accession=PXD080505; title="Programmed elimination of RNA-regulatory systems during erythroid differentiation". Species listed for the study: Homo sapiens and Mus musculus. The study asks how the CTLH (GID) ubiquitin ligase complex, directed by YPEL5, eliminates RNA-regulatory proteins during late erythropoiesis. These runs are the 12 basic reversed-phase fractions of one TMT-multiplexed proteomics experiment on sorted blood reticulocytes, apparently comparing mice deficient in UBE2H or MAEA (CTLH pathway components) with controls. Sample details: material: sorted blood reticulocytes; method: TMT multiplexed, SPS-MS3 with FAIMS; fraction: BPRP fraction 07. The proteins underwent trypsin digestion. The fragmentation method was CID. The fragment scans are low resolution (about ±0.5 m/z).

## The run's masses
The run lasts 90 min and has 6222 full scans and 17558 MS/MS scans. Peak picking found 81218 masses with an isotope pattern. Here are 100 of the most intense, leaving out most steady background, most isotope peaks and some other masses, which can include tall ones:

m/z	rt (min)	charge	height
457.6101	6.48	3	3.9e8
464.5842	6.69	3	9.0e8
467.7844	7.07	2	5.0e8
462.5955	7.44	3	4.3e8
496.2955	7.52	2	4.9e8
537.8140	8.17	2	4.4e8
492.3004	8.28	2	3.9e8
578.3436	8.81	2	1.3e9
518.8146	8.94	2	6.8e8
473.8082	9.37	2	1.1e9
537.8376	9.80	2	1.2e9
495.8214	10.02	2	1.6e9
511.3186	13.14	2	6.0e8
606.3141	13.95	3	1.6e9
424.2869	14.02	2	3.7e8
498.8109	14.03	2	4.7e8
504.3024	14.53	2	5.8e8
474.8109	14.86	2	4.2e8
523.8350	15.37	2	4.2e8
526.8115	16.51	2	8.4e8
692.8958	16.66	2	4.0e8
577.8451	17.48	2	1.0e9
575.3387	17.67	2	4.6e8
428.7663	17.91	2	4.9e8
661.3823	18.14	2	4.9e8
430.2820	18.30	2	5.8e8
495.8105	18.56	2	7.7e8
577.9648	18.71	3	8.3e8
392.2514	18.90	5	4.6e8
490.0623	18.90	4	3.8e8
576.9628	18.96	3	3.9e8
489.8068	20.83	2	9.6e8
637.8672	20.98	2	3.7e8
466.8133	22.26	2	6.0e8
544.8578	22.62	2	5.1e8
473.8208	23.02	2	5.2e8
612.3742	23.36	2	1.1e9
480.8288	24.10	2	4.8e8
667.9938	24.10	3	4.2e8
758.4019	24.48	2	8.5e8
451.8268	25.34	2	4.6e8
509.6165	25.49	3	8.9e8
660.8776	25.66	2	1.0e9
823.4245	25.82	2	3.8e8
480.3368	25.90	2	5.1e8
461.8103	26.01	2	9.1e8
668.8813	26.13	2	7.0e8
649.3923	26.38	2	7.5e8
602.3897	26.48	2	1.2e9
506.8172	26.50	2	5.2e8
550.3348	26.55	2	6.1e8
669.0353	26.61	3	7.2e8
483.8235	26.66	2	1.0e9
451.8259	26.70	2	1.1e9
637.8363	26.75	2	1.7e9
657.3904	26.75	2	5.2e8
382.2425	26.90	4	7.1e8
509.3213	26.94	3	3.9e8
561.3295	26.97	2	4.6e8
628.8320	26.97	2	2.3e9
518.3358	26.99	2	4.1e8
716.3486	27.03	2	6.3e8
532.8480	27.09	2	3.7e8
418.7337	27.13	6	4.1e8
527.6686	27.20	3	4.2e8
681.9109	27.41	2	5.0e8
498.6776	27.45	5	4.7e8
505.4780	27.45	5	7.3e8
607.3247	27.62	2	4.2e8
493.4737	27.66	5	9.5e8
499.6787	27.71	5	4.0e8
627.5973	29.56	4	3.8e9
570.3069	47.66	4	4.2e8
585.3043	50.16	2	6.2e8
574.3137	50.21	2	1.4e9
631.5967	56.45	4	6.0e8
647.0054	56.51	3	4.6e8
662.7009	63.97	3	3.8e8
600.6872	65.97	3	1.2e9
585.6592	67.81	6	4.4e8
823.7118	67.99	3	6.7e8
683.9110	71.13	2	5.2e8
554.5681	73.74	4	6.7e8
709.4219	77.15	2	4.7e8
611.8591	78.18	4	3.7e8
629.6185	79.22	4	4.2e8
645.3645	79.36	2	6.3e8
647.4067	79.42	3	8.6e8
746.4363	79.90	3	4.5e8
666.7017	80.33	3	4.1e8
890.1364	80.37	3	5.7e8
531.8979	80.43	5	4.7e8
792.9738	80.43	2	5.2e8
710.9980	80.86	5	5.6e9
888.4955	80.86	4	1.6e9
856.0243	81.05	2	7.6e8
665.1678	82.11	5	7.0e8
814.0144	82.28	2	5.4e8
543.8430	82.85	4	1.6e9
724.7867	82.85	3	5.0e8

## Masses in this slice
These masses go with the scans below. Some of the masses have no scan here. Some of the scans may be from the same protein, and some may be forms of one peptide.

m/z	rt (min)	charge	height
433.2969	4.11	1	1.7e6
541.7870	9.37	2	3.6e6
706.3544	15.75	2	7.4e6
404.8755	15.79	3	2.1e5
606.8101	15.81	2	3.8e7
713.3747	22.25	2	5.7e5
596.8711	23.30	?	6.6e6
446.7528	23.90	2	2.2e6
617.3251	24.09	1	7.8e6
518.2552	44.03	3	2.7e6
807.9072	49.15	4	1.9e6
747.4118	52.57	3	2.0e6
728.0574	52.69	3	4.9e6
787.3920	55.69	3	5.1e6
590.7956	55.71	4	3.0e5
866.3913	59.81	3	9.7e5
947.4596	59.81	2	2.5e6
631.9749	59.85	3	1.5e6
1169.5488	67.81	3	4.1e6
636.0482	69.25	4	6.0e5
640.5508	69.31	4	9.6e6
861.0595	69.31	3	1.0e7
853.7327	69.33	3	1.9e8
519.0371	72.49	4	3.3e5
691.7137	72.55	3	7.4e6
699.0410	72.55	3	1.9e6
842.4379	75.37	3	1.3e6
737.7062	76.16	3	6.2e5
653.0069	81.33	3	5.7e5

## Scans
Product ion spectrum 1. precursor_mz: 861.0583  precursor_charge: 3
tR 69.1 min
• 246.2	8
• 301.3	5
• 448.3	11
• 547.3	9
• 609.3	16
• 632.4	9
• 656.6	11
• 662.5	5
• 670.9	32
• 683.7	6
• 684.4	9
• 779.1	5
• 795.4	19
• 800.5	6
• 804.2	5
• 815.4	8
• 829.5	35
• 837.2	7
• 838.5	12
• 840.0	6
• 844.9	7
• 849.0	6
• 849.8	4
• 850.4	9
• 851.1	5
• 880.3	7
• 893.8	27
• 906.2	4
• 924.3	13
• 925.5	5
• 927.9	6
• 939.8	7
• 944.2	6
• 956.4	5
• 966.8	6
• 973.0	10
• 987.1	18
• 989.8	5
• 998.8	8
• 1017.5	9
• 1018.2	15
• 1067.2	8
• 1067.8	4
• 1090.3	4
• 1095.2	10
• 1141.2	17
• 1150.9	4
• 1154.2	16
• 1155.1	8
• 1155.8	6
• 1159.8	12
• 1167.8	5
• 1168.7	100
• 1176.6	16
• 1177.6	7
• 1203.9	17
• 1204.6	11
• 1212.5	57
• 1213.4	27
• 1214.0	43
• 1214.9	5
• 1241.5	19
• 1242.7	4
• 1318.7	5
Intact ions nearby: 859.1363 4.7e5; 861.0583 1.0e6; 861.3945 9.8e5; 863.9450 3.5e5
Peak assignments: -
Likeliest peptide: unassigned

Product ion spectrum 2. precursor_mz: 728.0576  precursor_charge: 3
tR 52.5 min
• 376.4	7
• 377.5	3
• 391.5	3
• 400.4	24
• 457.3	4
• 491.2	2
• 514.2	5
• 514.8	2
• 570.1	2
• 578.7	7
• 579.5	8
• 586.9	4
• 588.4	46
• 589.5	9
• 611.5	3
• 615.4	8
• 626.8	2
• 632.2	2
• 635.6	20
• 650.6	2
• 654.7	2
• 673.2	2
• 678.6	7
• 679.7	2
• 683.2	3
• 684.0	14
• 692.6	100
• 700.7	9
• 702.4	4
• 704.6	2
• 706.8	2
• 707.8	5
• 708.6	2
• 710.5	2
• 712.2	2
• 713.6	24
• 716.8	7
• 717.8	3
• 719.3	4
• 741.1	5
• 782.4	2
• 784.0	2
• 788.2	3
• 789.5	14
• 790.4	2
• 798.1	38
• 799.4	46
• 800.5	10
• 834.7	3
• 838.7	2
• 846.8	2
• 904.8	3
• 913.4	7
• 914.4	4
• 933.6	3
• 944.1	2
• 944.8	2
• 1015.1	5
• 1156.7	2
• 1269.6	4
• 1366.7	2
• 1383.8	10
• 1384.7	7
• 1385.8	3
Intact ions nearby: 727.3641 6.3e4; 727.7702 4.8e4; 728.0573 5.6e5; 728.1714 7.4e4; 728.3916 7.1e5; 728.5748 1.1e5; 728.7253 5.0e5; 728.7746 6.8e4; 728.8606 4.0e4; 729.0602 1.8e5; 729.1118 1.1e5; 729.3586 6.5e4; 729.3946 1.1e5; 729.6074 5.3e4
Peak assignments:
  376.4 y1 +K(+229.16)
  588.4 y3 +PD
  702.4 y4 +N
  799.4 y5 +P
  400.4 y5^2
  913.4 y6 +N
  611.5 b3 +(+229.16)-LMH
  1156.7 b8
  1269.6 b9 +L
  635.6 b9^2
  1383.8 b10 +N
  692.6 b10^2
  741.1 b11^2 +P
  798.1 b12^2 +N
  377.5 y1+i
  589.5 y3+i
  800.5 y5+i
  914.4 y6+i
  1384.7 b10+i
Likeliest peptide: (+229.16)-LMHLTSDELNPNPDK(+229.16)
P(correct): 99%

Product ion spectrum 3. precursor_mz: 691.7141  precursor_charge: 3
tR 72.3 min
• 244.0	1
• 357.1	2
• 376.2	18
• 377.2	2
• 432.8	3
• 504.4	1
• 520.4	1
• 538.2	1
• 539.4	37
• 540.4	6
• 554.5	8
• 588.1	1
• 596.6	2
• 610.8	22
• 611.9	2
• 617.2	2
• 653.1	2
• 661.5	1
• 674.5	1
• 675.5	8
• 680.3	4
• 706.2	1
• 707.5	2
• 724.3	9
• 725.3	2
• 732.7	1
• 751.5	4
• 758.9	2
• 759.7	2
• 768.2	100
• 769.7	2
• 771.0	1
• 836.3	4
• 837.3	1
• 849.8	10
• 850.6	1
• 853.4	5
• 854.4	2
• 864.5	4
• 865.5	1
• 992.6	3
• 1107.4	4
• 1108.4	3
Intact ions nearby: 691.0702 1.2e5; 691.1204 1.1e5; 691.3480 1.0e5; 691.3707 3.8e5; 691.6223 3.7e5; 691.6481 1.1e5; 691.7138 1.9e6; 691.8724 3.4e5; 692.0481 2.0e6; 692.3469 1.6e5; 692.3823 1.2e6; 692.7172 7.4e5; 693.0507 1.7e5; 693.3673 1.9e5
Peak assignments:
  376.2 y1 +K(+229.16)
  539.4 y2 +Y
  724.3 y4 +NA
  853.4 y5 +E
  751.5 b5
  864.5 b6 +L
  432.8 b6^2
  992.6 b7 +Q
  1107.4 b8 +D
  554.5 b8^2
  610.8 b9^2 +I
  675.5 b10^2 +E
  768.2 b12^2 +NA
  849.8 b13^2 +Y
  377.2 y1+i
  540.4 y2+i
  725.3 y4+i
  854.4 y5+i
  865.5 b6+i
  1108.4 b8+i
Likeliest peptide: (+229.16)-VTSAYLQDIENAYK(+229.16)
P(correct): 99%

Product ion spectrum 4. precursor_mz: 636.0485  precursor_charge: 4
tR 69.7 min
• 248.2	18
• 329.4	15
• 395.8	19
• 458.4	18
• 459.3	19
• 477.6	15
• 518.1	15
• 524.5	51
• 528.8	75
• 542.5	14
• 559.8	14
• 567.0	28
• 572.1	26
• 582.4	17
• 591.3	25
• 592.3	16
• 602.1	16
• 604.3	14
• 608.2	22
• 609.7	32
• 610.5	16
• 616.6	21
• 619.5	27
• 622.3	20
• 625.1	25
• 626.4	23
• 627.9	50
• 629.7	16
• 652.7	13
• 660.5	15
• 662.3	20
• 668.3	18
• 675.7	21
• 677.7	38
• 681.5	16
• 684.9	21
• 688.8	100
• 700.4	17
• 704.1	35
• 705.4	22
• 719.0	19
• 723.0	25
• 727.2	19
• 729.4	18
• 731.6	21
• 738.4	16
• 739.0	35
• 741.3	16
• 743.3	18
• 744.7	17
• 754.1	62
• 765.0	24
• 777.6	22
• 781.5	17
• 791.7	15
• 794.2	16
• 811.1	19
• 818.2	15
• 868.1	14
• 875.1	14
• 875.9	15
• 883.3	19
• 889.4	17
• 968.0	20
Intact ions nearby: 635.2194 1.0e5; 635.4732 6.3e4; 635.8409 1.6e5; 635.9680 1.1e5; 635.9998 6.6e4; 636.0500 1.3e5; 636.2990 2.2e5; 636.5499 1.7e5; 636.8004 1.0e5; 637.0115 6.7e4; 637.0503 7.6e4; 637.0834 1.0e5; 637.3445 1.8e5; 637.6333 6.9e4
Peak assignments: -
Likeliest peptide: none found

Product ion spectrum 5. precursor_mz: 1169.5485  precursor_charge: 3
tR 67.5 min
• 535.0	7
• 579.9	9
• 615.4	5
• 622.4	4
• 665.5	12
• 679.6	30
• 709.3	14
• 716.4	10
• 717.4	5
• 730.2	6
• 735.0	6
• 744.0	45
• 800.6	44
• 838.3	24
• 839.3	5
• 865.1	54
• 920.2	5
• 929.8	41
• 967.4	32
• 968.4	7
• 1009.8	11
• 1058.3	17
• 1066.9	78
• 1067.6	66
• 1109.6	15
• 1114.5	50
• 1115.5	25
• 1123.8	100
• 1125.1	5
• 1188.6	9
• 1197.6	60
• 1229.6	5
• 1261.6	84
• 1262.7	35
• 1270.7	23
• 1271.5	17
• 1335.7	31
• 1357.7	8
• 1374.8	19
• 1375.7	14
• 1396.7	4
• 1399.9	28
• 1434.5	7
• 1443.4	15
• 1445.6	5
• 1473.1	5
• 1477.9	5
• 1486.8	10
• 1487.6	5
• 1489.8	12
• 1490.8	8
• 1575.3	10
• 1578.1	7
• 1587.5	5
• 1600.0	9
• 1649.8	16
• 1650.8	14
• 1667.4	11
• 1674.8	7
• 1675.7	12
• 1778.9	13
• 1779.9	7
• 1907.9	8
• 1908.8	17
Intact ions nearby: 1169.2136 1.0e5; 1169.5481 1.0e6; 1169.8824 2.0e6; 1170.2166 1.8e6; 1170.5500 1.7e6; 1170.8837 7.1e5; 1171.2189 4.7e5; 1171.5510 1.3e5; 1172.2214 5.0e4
Peak assignments:
  622.4 y5
  709.3 y6 +S
  838.3 y7 +E
  967.4 y8 +E
  1114.5 y9 +F
  1261.6 y10 +F
  1374.8 y11 +I
  1489.8 y12 +D
  1649.8 y13 +C(+57.02)
  1778.9 y14 +E
  1907.9 y15 +E
  716.4 b2 +(+229.16)-EK(+229.16)
  579.9 b6^2
  1229.6 b7 +A
  615.4 b7^2
  679.6 b8^2 +Q
  744.0 b9^2 +E
  1600.0 b10 +L
  800.6 b10^2
  865.1 b11^2 +E
  929.8 b12^2 +E
  1009.8 b13^2 +C(+57.02)
  1066.9 b14^2 +D
  1123.8 b15^2 +I
  1197.6 b16^2 +F
  1270.7 b17^2 +F
  1399.9 b19^2 +EE
  1443.4 b20^2 +S
  1058.3 b14-H2O^2
  1477.9 b21-H2O^2
  1486.8 b9 or b21^2
  717.4 b2+i
  839.3 y7+i
  968.4 y8+i
  1115.5 y9+i
  1262.7 y10+i
  1375.7 y11+i
  1490.8 y12+i
  1650.8 y13+i
  1779.9 y14+i
Likeliest peptide: (+229.16)-EK(+229.16)PAC(+57.02)NAQELEEC(+57.02)DIFFEESSSLC(+57.02)R
P(correct): 99%

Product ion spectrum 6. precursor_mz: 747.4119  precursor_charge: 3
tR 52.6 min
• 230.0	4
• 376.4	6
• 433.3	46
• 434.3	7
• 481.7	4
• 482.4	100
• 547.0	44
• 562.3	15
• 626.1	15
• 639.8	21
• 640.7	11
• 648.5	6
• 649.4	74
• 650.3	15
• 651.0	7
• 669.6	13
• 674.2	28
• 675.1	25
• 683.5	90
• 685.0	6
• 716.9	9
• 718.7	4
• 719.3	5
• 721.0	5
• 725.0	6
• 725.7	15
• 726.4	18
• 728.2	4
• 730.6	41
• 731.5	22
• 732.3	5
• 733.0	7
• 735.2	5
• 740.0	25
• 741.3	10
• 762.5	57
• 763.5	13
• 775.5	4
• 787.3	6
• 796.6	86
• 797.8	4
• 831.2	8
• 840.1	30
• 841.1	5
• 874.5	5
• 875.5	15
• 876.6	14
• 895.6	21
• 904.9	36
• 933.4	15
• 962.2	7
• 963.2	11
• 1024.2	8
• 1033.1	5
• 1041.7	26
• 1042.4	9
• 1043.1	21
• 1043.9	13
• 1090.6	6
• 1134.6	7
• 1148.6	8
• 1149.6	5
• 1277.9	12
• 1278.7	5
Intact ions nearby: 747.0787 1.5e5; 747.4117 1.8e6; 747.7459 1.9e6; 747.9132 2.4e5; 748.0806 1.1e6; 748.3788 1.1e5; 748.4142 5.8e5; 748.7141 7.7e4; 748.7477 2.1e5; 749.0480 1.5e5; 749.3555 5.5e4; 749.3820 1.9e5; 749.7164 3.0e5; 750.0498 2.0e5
Peak assignments:
  376.4 y1 +K(+229.16)
  433.3 y2 +G
  562.3 y3 +E
  649.4 y4 +S
  762.5 y5 +I
  875.5 y6 +I
  1148.6 y8 +WS
  547.0 b5^2
  683.5 b7^2 +WS
  740.0 b8^2 +I
  796.6 b9^2 +I
  840.1 b10^2 +S
  904.9 b11^2 +E
  933.4 b12^2 +G
  895.6 b11-H2O^2
  639.8 b6^2 or y9^2
  434.3 y2+i
  650.3 y4+i
  763.5 y5+i
  1149.6 y8+i
Likeliest peptide: (+229.16)-TK(+229.16)C(+57.02)DEWSIISEGK(+229.16)
P(correct): 99%

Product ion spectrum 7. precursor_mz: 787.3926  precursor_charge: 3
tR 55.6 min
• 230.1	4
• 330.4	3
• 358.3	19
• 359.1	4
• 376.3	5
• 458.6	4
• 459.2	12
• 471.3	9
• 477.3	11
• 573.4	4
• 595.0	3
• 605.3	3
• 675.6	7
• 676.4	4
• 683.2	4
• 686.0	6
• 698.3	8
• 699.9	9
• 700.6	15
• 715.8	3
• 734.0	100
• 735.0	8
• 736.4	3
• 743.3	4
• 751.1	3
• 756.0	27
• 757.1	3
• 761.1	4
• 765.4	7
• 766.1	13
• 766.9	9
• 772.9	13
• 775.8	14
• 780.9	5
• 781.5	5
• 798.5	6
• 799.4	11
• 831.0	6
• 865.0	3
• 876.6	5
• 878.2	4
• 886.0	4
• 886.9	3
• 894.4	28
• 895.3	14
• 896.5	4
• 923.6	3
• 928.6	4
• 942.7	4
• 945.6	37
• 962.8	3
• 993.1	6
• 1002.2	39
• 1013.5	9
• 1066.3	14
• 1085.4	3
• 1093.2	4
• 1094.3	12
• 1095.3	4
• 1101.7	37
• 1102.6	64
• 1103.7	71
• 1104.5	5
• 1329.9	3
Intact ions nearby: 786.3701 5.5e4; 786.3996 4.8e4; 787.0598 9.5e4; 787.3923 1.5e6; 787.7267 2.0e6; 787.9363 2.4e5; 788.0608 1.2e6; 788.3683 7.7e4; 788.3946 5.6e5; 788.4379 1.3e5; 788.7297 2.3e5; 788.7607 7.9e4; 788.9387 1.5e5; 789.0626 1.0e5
Peak assignments:
  376.3 y1 +K(+229.16)
  477.3 y2 +T
  605.3 y3 +Q
  765.4 y4 +C(+57.02)
  894.4 y5 +E
  699.9 y9^2
  831.0 y11^2 +VY
  945.6 y13^2 +TQ
  1002.2 y14^2 +I
  471.3 b2 +(+229.16)-QI
  700.6 b4 +TQ
  799.4 b5 +V
  1329.9 b9
  734.0 b10^2 +D(+21.98)
  798.5 b11^2 +E
  459.2 y2-H2O
  1013.5 y6-H2O
  358.3 b1 or y1-H2O
  895.3 y5+i
Likeliest peptide: (+229.16)-QITQVYGFYDEC(+57.02)QTK(+229.16), carrying a sodium ion in place of a proton (+21.982 Da) at an undetermined site
P(correct): 90%

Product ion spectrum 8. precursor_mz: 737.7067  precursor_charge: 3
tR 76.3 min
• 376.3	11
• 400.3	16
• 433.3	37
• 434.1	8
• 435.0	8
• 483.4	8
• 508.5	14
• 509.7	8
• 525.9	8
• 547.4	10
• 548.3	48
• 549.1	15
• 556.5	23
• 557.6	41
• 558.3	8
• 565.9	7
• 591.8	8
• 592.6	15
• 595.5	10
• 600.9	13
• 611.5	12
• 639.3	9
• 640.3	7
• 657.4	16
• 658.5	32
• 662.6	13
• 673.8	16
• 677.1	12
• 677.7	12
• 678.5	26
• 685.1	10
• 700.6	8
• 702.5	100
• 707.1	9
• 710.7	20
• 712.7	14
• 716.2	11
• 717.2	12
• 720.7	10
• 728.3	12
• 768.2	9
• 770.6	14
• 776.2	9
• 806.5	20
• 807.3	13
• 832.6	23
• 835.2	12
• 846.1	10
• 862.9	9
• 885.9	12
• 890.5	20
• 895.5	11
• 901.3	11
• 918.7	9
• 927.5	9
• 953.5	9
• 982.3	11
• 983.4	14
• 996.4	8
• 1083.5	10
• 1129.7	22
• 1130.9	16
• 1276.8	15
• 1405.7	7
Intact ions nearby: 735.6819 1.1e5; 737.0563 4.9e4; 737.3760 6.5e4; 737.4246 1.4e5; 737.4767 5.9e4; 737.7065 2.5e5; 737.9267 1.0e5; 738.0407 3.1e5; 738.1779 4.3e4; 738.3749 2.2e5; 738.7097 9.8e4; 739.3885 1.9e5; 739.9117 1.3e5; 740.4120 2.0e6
Peak assignments:
  376.3 y1 +K(+229.16)
  433.3 y2 +G
  548.3 y3 +D
  806.5 y5 +EE
  658.5 y9^2
  400.3 b2 +(+229.16)-VA
  547.4 b3 +F
  895.5 b6 +YGQ
  1129.7 b8 +SF
  1276.8 b9 +F
  1405.7 b10 +E
  768.2 b11^2 +E
  832.6 b12^2 +E
  918.7 b14^2 +DG
  556.5 b8-H2O^2
  434.1 y2+i
  549.1 y3+i
  1130.9 b8+i
Likeliest peptide: (+229.16)-VAFYGQSFFEEEDGK(+229.16)
P(correct): 99%

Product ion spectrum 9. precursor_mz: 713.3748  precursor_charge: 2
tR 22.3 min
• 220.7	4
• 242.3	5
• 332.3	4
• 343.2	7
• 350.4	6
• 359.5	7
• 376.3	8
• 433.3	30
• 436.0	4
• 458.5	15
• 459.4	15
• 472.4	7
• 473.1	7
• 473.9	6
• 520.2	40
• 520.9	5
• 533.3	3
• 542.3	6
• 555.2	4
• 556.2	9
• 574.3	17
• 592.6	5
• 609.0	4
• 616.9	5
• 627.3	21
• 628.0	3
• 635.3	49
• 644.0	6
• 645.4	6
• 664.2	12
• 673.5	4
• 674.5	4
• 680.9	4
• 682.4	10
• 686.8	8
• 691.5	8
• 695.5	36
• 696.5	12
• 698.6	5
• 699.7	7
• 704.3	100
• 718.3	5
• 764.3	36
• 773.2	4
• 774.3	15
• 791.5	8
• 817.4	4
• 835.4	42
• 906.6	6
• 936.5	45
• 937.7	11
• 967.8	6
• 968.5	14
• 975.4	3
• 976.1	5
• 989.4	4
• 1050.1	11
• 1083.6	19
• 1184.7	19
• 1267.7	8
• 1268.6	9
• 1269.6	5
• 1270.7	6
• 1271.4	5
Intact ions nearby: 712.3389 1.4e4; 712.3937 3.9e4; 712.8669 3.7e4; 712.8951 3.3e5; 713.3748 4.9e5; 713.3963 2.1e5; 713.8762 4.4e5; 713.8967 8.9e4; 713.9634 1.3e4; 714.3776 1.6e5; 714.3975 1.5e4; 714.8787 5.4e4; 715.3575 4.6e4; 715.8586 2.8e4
Peak assignments:
  376.3 y1 +K(+229.16)
  433.3 y2 +G
  520.2 y3 +S
  635.3 y4 +D
  764.3 y5 +E
  835.4 y6 +A
  936.5 y7 +T
  1083.6 y8 +F
  542.3 y8^2
  1184.7 y9 +T
  242.3 b2 +QL
  343.2 b3 +T
  791.5 b7
  817.4 y6-H2O
  472.4 b4-H2O
  574.3 b5-NH3
  645.4 b6-NH3
  774.3 b7-NH3
  975.4 b9-H2O
  704.3 prec-H2O^2
  937.7 y7+i
Likeliest peptide: QLTFTAEDSGK(+229.16)
P(correct): 99%

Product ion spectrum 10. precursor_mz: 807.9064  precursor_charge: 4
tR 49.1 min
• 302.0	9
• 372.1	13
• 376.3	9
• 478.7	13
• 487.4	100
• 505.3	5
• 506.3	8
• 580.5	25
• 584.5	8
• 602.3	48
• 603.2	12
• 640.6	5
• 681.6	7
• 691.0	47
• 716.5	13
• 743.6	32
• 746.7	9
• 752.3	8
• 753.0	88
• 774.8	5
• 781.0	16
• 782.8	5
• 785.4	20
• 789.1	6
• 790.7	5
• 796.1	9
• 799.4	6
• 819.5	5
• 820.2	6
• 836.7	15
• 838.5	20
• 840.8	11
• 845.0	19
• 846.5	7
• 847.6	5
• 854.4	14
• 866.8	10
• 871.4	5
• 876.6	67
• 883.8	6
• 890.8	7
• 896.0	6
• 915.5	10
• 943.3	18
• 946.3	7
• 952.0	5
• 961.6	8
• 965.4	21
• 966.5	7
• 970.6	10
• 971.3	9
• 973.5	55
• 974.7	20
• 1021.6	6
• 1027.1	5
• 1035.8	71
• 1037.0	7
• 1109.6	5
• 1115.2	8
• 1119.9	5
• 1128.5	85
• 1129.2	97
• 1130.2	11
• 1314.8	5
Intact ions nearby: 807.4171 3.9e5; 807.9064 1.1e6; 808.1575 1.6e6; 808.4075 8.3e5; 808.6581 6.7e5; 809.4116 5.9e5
Peak assignments:
  376.3 y1 +K(+229.16)
  505.3 y2 +E
  602.3 y3 +P
  302.0 y3^2
  716.5 y4 +N
  973.5 y6 +PC(+57.02)
  580.5 y7^2 +W
  1109.6 y18^2
  782.8 y19^3 +Q
  640.6 b3 +(+229.16)-C(+57.02)LH
  845.0 b14^2
  943.3 b16^2 +PV
  1035.8 b18^2 +GQ
  1128.5 b19^2 +W
  753.0 b19^3
  785.4 b20^3 +P
  838.5 b21^3 +C(+57.02)
  584.5 y3-H2O
  819.5 y12-H2O^2
  487.4 y6^2 or y2-H2O
  506.3 b7^2 or b12^3
  876.6 y5 or b22^3
  603.2 y3+i
  974.7 y6+i
Likeliest peptide: (+229.16)-C(+57.02)LHSVGQPLTGHGDPVGQWPC(+57.02)NPEK(+229.16)
P(correct): 99%

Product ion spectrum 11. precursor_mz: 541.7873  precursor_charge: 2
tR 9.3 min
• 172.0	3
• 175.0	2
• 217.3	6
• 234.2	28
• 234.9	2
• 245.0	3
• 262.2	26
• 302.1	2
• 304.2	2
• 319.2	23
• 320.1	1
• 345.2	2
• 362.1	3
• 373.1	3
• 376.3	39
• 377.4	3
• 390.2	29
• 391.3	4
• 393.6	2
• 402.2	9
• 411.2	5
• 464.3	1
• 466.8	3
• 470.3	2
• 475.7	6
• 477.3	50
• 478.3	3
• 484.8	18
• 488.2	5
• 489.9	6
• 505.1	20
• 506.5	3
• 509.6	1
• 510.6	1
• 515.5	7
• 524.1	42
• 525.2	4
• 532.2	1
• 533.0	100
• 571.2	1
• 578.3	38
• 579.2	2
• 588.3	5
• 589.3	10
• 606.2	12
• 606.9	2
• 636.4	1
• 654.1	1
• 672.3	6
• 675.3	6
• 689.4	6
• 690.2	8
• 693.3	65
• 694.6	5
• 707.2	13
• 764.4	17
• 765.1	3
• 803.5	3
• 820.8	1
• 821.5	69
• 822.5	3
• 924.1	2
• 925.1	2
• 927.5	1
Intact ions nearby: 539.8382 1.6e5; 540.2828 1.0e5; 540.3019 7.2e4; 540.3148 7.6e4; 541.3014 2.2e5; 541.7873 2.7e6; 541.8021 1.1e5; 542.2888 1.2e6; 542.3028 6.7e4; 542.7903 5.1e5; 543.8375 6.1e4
Peak assignments:
  376.3 y1 +K(+229.16)
  477.3 y2 +T
  578.3 y3 +T
  693.3 y4 +D
  764.4 y5 +A
  821.5 y6 +G
  411.2 y6^2
  484.8 y7^2 +F
  262.2 b2 +NF
  319.2 b3 +G
  390.2 b4 +A
  505.1 b5 +D
  606.2 b6 +T
  707.2 b7 +T
  675.3 y4-H2O
  803.5 y6-H2O
  402.2 y6-H2O^2
  245.0 b2-NH3
  373.1 b4-NH3
  488.2 b5-NH3
  588.3 b6-H2O
  589.3 b6-NH3
  690.2 b7-NH3
  234.2 a2
  362.1 a4
  533.0 prec-H2O^2
  377.4 y1+i
  391.3 b4+i
  478.3 y2+i
  579.2 y3+i
  822.5 y6+i
Likeliest peptide: NFGADTTK(+229.16)
P(correct): 99%

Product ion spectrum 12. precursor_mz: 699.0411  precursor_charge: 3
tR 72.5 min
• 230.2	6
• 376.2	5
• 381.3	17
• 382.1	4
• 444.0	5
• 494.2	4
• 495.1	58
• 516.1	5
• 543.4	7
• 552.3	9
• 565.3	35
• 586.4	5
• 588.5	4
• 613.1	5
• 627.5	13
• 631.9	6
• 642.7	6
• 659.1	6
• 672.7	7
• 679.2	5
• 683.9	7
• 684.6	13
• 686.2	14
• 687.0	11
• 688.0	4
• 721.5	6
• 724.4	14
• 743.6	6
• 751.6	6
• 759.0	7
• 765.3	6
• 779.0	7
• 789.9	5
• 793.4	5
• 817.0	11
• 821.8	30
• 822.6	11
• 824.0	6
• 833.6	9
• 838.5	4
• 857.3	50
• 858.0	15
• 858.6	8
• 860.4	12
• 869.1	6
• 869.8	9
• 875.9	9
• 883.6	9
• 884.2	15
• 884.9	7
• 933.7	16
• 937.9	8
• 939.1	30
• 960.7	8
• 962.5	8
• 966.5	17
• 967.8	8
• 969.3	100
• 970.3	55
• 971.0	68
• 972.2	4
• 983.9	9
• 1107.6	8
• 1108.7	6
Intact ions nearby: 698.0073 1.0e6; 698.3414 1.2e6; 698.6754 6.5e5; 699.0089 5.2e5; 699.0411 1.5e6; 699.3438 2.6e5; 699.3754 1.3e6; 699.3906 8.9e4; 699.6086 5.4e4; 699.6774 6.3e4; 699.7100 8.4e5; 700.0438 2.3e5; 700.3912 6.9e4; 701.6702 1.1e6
Compared with scan 3, the neutral mass is about 21.98 Da heavier. The peaks in common include that scan's b5, b8, y1 and y4. Moved by the same mass, divided by the ion's charge: that scan's b10^2 to 686.2, b12^2 to 779.0, b13^2 to 860.4.
Peak assignments:
  376.2 y1 +K(+229.16)
  724.4 y4 +NAY
  495.1 y6^2 +IE(+21.98)
  552.3 y7^2 +D
  789.9 y11^2
  833.6 y12^2 +S
  884.2 y13^2 +T
  588.5 b4
  751.6 b5 +Y
  1107.6 b8 +LQD
  686.2 b10^2 +IE(+21.98)
  743.6 b11^2 +N
  779.0 b12^2 +A
  860.4 b13^2 +Y
  1108.7 b8+i
Likeliest peptide: (+229.16)-VTSAYLQDIENAYK(+229.16) + a sodium ion in place of a proton (+21.982 Da) (site open)
P(correct): 90%

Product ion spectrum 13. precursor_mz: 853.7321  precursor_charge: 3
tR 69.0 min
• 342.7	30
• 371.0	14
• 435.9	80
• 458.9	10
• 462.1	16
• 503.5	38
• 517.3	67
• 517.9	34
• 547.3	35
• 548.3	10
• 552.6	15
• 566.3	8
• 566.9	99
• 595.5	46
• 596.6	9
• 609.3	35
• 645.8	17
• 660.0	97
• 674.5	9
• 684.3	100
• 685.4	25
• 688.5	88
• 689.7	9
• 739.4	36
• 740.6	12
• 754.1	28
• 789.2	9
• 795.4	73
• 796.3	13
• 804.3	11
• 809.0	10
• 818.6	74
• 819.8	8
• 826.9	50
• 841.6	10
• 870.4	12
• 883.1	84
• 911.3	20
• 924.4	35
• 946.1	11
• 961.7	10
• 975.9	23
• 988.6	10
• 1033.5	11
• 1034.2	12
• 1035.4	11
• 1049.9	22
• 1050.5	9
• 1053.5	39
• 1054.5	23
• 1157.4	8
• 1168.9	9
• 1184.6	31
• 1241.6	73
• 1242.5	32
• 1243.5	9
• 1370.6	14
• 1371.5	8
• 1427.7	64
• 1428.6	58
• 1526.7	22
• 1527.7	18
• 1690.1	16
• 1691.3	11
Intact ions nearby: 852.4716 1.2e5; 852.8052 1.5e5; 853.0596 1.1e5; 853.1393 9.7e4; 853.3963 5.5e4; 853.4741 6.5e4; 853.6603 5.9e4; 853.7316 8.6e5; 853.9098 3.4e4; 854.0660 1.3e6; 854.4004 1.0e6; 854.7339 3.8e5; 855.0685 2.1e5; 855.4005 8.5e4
Peak assignments:
  462.1 y4
  609.3 y5 +F
  795.4 y7 +GE
  924.4 y8 +E
  1053.5 y9 +E
  1184.6 y10 +M
  1241.6 y11 +G
  1370.6 y12 +E
  1427.7 y13 +G
  1526.7 y14 +V
  547.3 b3 +(+229.16)-AFV
  684.3 b4 +H
  342.7 b4^2
  870.4 b5 +W
  435.9 b5^2
  1033.5 b6 +Y
  517.3 b6^2
  566.9 b7^2 +V
  595.5 b8^2 +G
  660.0 b9^2 +E
  688.5 b10^2 +G
  754.1 b11^2 +M
  818.6 b12^2 +E
  883.1 b13^2 +E
  911.3 b14^2 +G
  975.9 b15^2 +E
  1049.9 b16^2 +F
  1157.4 b18^2 +SE
  548.3 b3+i
  685.4 b4+i
  796.3 y7+i
  1054.5 y9+i
  1242.5 y11+i
  1371.5 y12+i
  1428.6 y13+i
  1527.7 y14+i
Likeliest peptide: (+229.16)-AFVHWYVGEGMEEGEFSEAR
P(correct): 99%

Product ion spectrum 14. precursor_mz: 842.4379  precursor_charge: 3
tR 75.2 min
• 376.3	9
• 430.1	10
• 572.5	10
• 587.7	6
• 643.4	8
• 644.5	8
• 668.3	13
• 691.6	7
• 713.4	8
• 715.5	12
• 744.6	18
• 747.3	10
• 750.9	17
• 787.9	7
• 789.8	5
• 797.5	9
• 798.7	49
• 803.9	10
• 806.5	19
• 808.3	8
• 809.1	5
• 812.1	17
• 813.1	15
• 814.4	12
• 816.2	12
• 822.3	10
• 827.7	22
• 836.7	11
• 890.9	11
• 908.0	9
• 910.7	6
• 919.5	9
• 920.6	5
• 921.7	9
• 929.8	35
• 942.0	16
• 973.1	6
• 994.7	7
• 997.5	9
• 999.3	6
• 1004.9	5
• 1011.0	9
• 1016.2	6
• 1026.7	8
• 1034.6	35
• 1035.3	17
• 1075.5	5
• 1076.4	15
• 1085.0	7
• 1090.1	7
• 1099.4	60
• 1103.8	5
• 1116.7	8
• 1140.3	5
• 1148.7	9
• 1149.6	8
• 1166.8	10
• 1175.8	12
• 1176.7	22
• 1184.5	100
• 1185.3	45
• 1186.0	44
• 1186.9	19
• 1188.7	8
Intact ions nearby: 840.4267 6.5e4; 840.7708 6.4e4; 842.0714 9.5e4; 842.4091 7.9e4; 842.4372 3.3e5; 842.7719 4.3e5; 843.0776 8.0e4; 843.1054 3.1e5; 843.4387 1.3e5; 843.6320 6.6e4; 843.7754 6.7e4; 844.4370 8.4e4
Peak assignments: -
Likeliest peptide: none found

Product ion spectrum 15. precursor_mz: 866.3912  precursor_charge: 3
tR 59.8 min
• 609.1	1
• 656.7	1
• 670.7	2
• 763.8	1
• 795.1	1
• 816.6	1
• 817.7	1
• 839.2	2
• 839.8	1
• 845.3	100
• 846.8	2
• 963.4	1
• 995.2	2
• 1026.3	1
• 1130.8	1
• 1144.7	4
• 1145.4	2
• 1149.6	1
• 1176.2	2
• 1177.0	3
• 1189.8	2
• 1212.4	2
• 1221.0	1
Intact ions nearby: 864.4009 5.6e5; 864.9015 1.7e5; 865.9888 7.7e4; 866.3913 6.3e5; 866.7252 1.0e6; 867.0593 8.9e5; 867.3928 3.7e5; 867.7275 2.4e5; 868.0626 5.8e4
Peak assignments:
  670.7 b9^2
  1177.0 b18^2
  1212.4 b19^2 +A
Likeliest peptide: (+229.16)-AFVHWYVGEGM(+15.99)EEGEFSEAR with a sodium ion in place of a proton (+21.982 Da) (unlocalised)
P(correct): 40%

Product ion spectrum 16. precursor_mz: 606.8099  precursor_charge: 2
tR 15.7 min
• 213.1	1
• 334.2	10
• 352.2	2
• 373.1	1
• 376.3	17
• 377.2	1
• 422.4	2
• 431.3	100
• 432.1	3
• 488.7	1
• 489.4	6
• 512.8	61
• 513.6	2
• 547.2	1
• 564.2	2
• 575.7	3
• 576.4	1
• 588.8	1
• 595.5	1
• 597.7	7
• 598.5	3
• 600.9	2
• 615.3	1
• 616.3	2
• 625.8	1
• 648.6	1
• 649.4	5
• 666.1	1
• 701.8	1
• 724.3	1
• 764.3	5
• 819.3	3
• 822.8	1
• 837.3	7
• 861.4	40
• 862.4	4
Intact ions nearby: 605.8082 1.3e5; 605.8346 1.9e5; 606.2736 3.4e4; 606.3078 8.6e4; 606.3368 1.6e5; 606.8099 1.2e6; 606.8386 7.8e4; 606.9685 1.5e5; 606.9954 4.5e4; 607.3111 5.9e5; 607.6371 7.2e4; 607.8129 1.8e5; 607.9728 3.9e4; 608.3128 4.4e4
Peak assignments:
  376.3 y1 +K(+229.16)
  489.4 y2 +I
  649.4 y3 +C(+57.02)
  764.3 y4 +D
  861.4 y5 +P
  512.8 y6^2 +Y
  564.2 b5
  837.3 b7 +C(+57.02)I
  422.4 y5-H2O^2
  334.2 b3-H2O
  819.3 b7-H2O
  431.3 y5^2 or b4-H2O
  597.7 prec-H2O^2
  377.2 y1+i
  862.4 y5+i
Likeliest peptide: TSYPDC(+57.02)IK(+229.16)
P(correct): 99%

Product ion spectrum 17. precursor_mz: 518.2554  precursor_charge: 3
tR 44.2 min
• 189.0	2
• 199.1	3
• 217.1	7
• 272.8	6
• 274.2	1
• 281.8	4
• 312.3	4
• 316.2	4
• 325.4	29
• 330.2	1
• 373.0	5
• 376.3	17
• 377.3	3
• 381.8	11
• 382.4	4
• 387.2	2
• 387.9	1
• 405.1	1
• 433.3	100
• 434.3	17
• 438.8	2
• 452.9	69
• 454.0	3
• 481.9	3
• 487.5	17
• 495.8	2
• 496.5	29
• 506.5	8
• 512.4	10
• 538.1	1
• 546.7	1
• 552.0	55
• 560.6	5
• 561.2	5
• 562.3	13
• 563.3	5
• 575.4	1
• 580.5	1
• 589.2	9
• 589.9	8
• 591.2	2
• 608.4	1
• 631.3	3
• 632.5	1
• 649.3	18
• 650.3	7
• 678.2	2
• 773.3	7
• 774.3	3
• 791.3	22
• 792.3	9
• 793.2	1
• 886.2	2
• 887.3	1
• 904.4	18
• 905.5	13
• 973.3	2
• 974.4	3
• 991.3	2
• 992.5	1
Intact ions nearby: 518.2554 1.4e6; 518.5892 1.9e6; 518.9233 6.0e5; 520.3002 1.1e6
Against scan 6, the neutral mass is about 687.47 Da lighter. The peaks in common include scan 6's y1, y2, y3 and y4. Moved by the same mass, divided by the ion's charge: scan 6's b9^2 to 452.9 (b7^2 here), b10^2 to 496.5 (b8^2 here), b12^2 to 589.2 (b10^2 here).
Peak assignments:
  376.3 y1 +K(+229.16)
  433.3 y2 +G
  217.1 y2^2
  562.3 y3 +E
  281.8 y3^2
  649.3 y4 +S
  325.4 y4^2
  381.8 y5^2 +I
  481.9 y7^2 +SI
  405.1 b3 +C(+57.02)DE
  591.2 b4 +W
  678.2 b5 +S
  791.3 b6 +I
  904.4 b7 +I
  452.9 b7^2
  991.3 b8 +S
  496.5 b8^2
  560.6 b9^2 +E
  589.2 b10^2 +G
  631.3 y4-H2O
  773.3 b6-H2O
  973.3 b8-H2O
  552.0 b9-H2O^2
  512.4 prec-H2O^3
  377.3 y1+i
  434.3 y2+i
  563.3 y3+i
  632.5 y4-H2O+i
  650.3 y4+i
  774.3 b6-H2O+i
  792.3 b6+i
  905.5 b7+i
  992.5 b8+i
Likeliest peptide: C(+57.02)DEWSIISEGK(+229.16)
P(correct): 99%

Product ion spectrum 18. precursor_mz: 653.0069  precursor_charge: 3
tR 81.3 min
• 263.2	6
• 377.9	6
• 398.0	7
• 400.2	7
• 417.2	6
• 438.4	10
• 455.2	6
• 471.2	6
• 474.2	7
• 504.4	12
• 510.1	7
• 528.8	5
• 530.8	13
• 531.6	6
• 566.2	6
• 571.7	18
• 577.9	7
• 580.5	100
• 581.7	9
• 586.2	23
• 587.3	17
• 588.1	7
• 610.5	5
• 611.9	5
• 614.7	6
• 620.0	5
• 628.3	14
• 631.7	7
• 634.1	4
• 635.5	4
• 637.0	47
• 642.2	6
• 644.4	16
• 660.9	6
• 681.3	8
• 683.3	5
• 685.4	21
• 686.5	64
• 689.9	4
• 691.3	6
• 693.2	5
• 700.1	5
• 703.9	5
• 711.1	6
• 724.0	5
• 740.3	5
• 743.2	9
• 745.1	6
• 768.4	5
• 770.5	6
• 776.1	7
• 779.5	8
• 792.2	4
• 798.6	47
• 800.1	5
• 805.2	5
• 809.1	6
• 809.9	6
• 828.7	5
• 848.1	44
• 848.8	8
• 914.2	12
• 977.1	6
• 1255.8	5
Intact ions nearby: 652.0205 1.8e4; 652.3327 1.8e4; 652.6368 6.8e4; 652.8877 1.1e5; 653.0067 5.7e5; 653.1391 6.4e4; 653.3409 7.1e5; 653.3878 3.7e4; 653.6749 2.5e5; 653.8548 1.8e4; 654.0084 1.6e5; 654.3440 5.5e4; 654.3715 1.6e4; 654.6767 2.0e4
Peak assignments:
  263.2 y2 +ML
  400.2 y3 +H
  586.2 y4 +W
  685.4 y5 +V
  798.6 y6 +L
  471.2 b2 +(+229.16)-QL
  438.4 b6^2
  530.8 b8^2 +AN
  580.5 b9^2 +V
  637.0 b10^2 +L
  686.5 b11^2 +V
  779.5 b12^2 +W
  848.1 b13^2 +H
  571.7 b9-H2O^2 or b9-NH3^2
Likeliest peptide: (+229.16)-QLSSDDANVLVWHML
P(correct): 99%

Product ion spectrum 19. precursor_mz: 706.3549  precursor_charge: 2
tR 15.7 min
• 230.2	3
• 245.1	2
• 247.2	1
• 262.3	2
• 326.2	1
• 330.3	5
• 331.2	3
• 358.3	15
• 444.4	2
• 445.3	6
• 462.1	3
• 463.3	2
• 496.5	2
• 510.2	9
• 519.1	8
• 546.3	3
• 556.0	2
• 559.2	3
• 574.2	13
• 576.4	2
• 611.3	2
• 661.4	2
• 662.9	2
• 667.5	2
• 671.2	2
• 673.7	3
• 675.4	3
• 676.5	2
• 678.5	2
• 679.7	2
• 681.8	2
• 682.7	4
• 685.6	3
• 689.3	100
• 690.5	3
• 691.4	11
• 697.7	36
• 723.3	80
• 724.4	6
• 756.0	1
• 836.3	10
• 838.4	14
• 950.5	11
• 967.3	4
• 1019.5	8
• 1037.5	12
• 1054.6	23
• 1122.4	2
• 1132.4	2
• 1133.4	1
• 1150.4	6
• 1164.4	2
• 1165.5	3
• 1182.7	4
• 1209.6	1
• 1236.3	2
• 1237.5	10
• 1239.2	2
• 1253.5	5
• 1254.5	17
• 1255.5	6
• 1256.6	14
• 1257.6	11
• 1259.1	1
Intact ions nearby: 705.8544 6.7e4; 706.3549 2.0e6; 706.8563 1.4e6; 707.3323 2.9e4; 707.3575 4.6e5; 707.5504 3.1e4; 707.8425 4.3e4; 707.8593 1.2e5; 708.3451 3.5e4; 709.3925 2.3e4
Peak assignments:
  462.1 y4
  576.4 y5 +N
  723.3 y6 +F
  838.4 y7 +D
  967.3 y8 +E
  1054.6 y9 +S
  358.3 b1 +(+229.16)-Q
  574.2 b3 +SE
  689.3 b4 +D
  836.3 b5 +F
  950.5 b6 +N
  1037.5 b7 +S
  1150.4 b8 +L
  1237.5 b9 +S
  559.2 y5-NH3
  1019.5 b7-H2O
  330.3 a1
  546.3 a3
  697.7 prec-H2O^2
  724.4 y6+i
Likeliest peptide: (+229.16)-QSEDFNSLSR
P(correct): 99%

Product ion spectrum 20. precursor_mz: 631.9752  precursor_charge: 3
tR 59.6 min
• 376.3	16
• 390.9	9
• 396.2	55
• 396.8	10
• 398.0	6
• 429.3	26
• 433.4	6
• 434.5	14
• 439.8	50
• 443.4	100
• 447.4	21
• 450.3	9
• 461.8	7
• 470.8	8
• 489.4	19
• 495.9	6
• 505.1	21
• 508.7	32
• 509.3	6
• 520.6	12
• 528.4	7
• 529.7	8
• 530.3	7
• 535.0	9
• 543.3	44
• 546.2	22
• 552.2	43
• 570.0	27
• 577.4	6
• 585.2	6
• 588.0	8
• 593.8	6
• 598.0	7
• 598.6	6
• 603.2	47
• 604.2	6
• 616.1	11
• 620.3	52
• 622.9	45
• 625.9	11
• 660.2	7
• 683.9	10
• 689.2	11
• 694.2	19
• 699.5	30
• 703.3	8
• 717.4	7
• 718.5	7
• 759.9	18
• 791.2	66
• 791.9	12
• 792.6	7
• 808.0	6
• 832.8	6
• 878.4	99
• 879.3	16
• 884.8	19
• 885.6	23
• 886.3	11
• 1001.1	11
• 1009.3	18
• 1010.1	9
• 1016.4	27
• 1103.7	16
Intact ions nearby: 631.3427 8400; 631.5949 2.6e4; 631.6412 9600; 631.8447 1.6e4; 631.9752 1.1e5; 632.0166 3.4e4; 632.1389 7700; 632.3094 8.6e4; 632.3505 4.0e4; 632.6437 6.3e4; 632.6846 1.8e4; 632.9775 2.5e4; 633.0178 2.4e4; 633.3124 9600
Peak assignments:
  450.3 y3 +FQR
  694.2 y5 +DE
  791.2 y6 +P
  396.2 y6^2
  878.4 y7 +S
  439.8 y7^2
  1009.3 y8 +M
  505.1 y8^2
  683.9 y11^2 +GNW
  528.4 b3 +(+229.16)-GQL
  585.2 b4 +G
  699.5 b5 +N
  885.6 b6 +W
  443.4 b6^2
  1016.4 b7 +M
  508.7 b7^2
  1103.7 b8 +S
  552.2 b8^2
  543.3 b8-H2O^2
  625.9 prec-H2O^3
  879.3 y7+i
  1010.1 y8+i
Likeliest peptide: (+229.16)-GQLGNWMSPDEFQR
P(correct): 99%

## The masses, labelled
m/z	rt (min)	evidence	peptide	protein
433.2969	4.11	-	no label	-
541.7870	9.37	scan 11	NFGADTTK(+229.16)	Pithd1
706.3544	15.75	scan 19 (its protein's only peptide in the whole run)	(+229.16)-QSEDFNSLSR	Klhl25 (rests on one peptide)
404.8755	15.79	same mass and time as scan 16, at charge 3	TSYPDC(+57.02)IK(+229.16)	Tf
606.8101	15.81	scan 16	TSYPDC(+57.02)IK(+229.16)	Tf
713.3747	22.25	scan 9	QLTFTAEDSGK(+229.16)	Tsnax
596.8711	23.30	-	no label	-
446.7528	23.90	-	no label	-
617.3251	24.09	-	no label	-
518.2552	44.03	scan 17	C(+57.02)DEWSIISEGK(+229.16)	Tf
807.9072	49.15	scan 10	(+229.16)-C(+57.02)LHSVGQPLTGHGDPVGQWPC(+57.02)NPEK(+229.16)	Pck2
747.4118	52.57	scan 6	(+229.16)-TK(+229.16)C(+57.02)DEWSIISEGK(+229.16)	Tf
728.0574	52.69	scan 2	(+229.16)-LMHLTSDELNPNPDK(+229.16)	Nudcd1
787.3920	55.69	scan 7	(+229.16)-QITQVYGFYDEC(+57.02)QTK(+229.16) plus a sodium ion in place of a proton (+21.982 Da), site not determined	Ppp6c
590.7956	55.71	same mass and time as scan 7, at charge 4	(+229.16)-QITQVYGFYDEC(+57.02)QTK(+229.16) plus a sodium ion in place of a proton (+21.982 Da), site not determined	Ppp6c
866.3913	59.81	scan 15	(+229.16)-AFVHWYVGEGM(+15.99)EEGEFSEAR and a sodium ion in place of a proton (+21.982 Da), position not fixed by the fragments (only a guess)	Tuba1b (or a close relative), if the peptide is right
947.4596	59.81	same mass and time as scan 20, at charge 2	(+229.16)-GQLGNWMSPDEFQR	Pck2
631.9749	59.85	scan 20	(+229.16)-GQLGNWMSPDEFQR	Pck2
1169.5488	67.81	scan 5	(+229.16)-EK(+229.16)PAC(+57.02)NAQELEEC(+57.02)DIFFEESSSLC(+57.02)R	Nudcd1
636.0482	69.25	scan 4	no label	-
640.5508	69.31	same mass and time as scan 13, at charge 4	(+229.16)-AFVHWYVGEGMEEGEFSEAR	Tuba1b (or a close relative)
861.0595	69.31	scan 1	no label	-
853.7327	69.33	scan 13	(+229.16)-AFVHWYVGEGMEEGEFSEAR	Tuba1b (or a close relative)
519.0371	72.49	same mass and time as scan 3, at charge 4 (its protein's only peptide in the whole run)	(+229.16)-VTSAYLQDIENAYK(+229.16)	Ndufa10 (rests on one peptide)
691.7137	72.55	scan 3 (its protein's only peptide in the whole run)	(+229.16)-VTSAYLQDIENAYK(+229.16)	Ndufa10 (rests on one peptide)
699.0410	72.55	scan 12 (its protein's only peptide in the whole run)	(+229.16)-VTSAYLQDIENAYK(+229.16) plus a sodium ion in place of a proton (+21.982 Da), site not determined	Ndufa10 (rests on one peptide)
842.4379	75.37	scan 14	no label	-
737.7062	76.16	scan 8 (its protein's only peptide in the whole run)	(+229.16)-VAFYGQSFFEEEDGK(+229.16)	Dock11 (rests on one peptide)
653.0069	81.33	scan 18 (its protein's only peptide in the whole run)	(+229.16)-QLSSDDANVLVWHML	Ube2l6 (rests on one peptide)

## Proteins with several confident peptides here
- Scans 2 and 5: 2 peptides of NudC domain-containing protein 1 (Nudcd1, Q6PIP5). These scans cover residues 382-421 of its 582 residues.
- Scans 6, 16 and 17: 3 peptides of Serotransferrin (Tf, Q921I1). These scans cover residues 62-69 and 371-383 of its 697 residues.
- Scans 10 and 20: 2 peptides of Phosphoenolpyruvate carboxykinase [GTP], mitochondrial (Pck2, Q8BH04). These scans cover residues 129-142 and 210-234 of its 640 residues.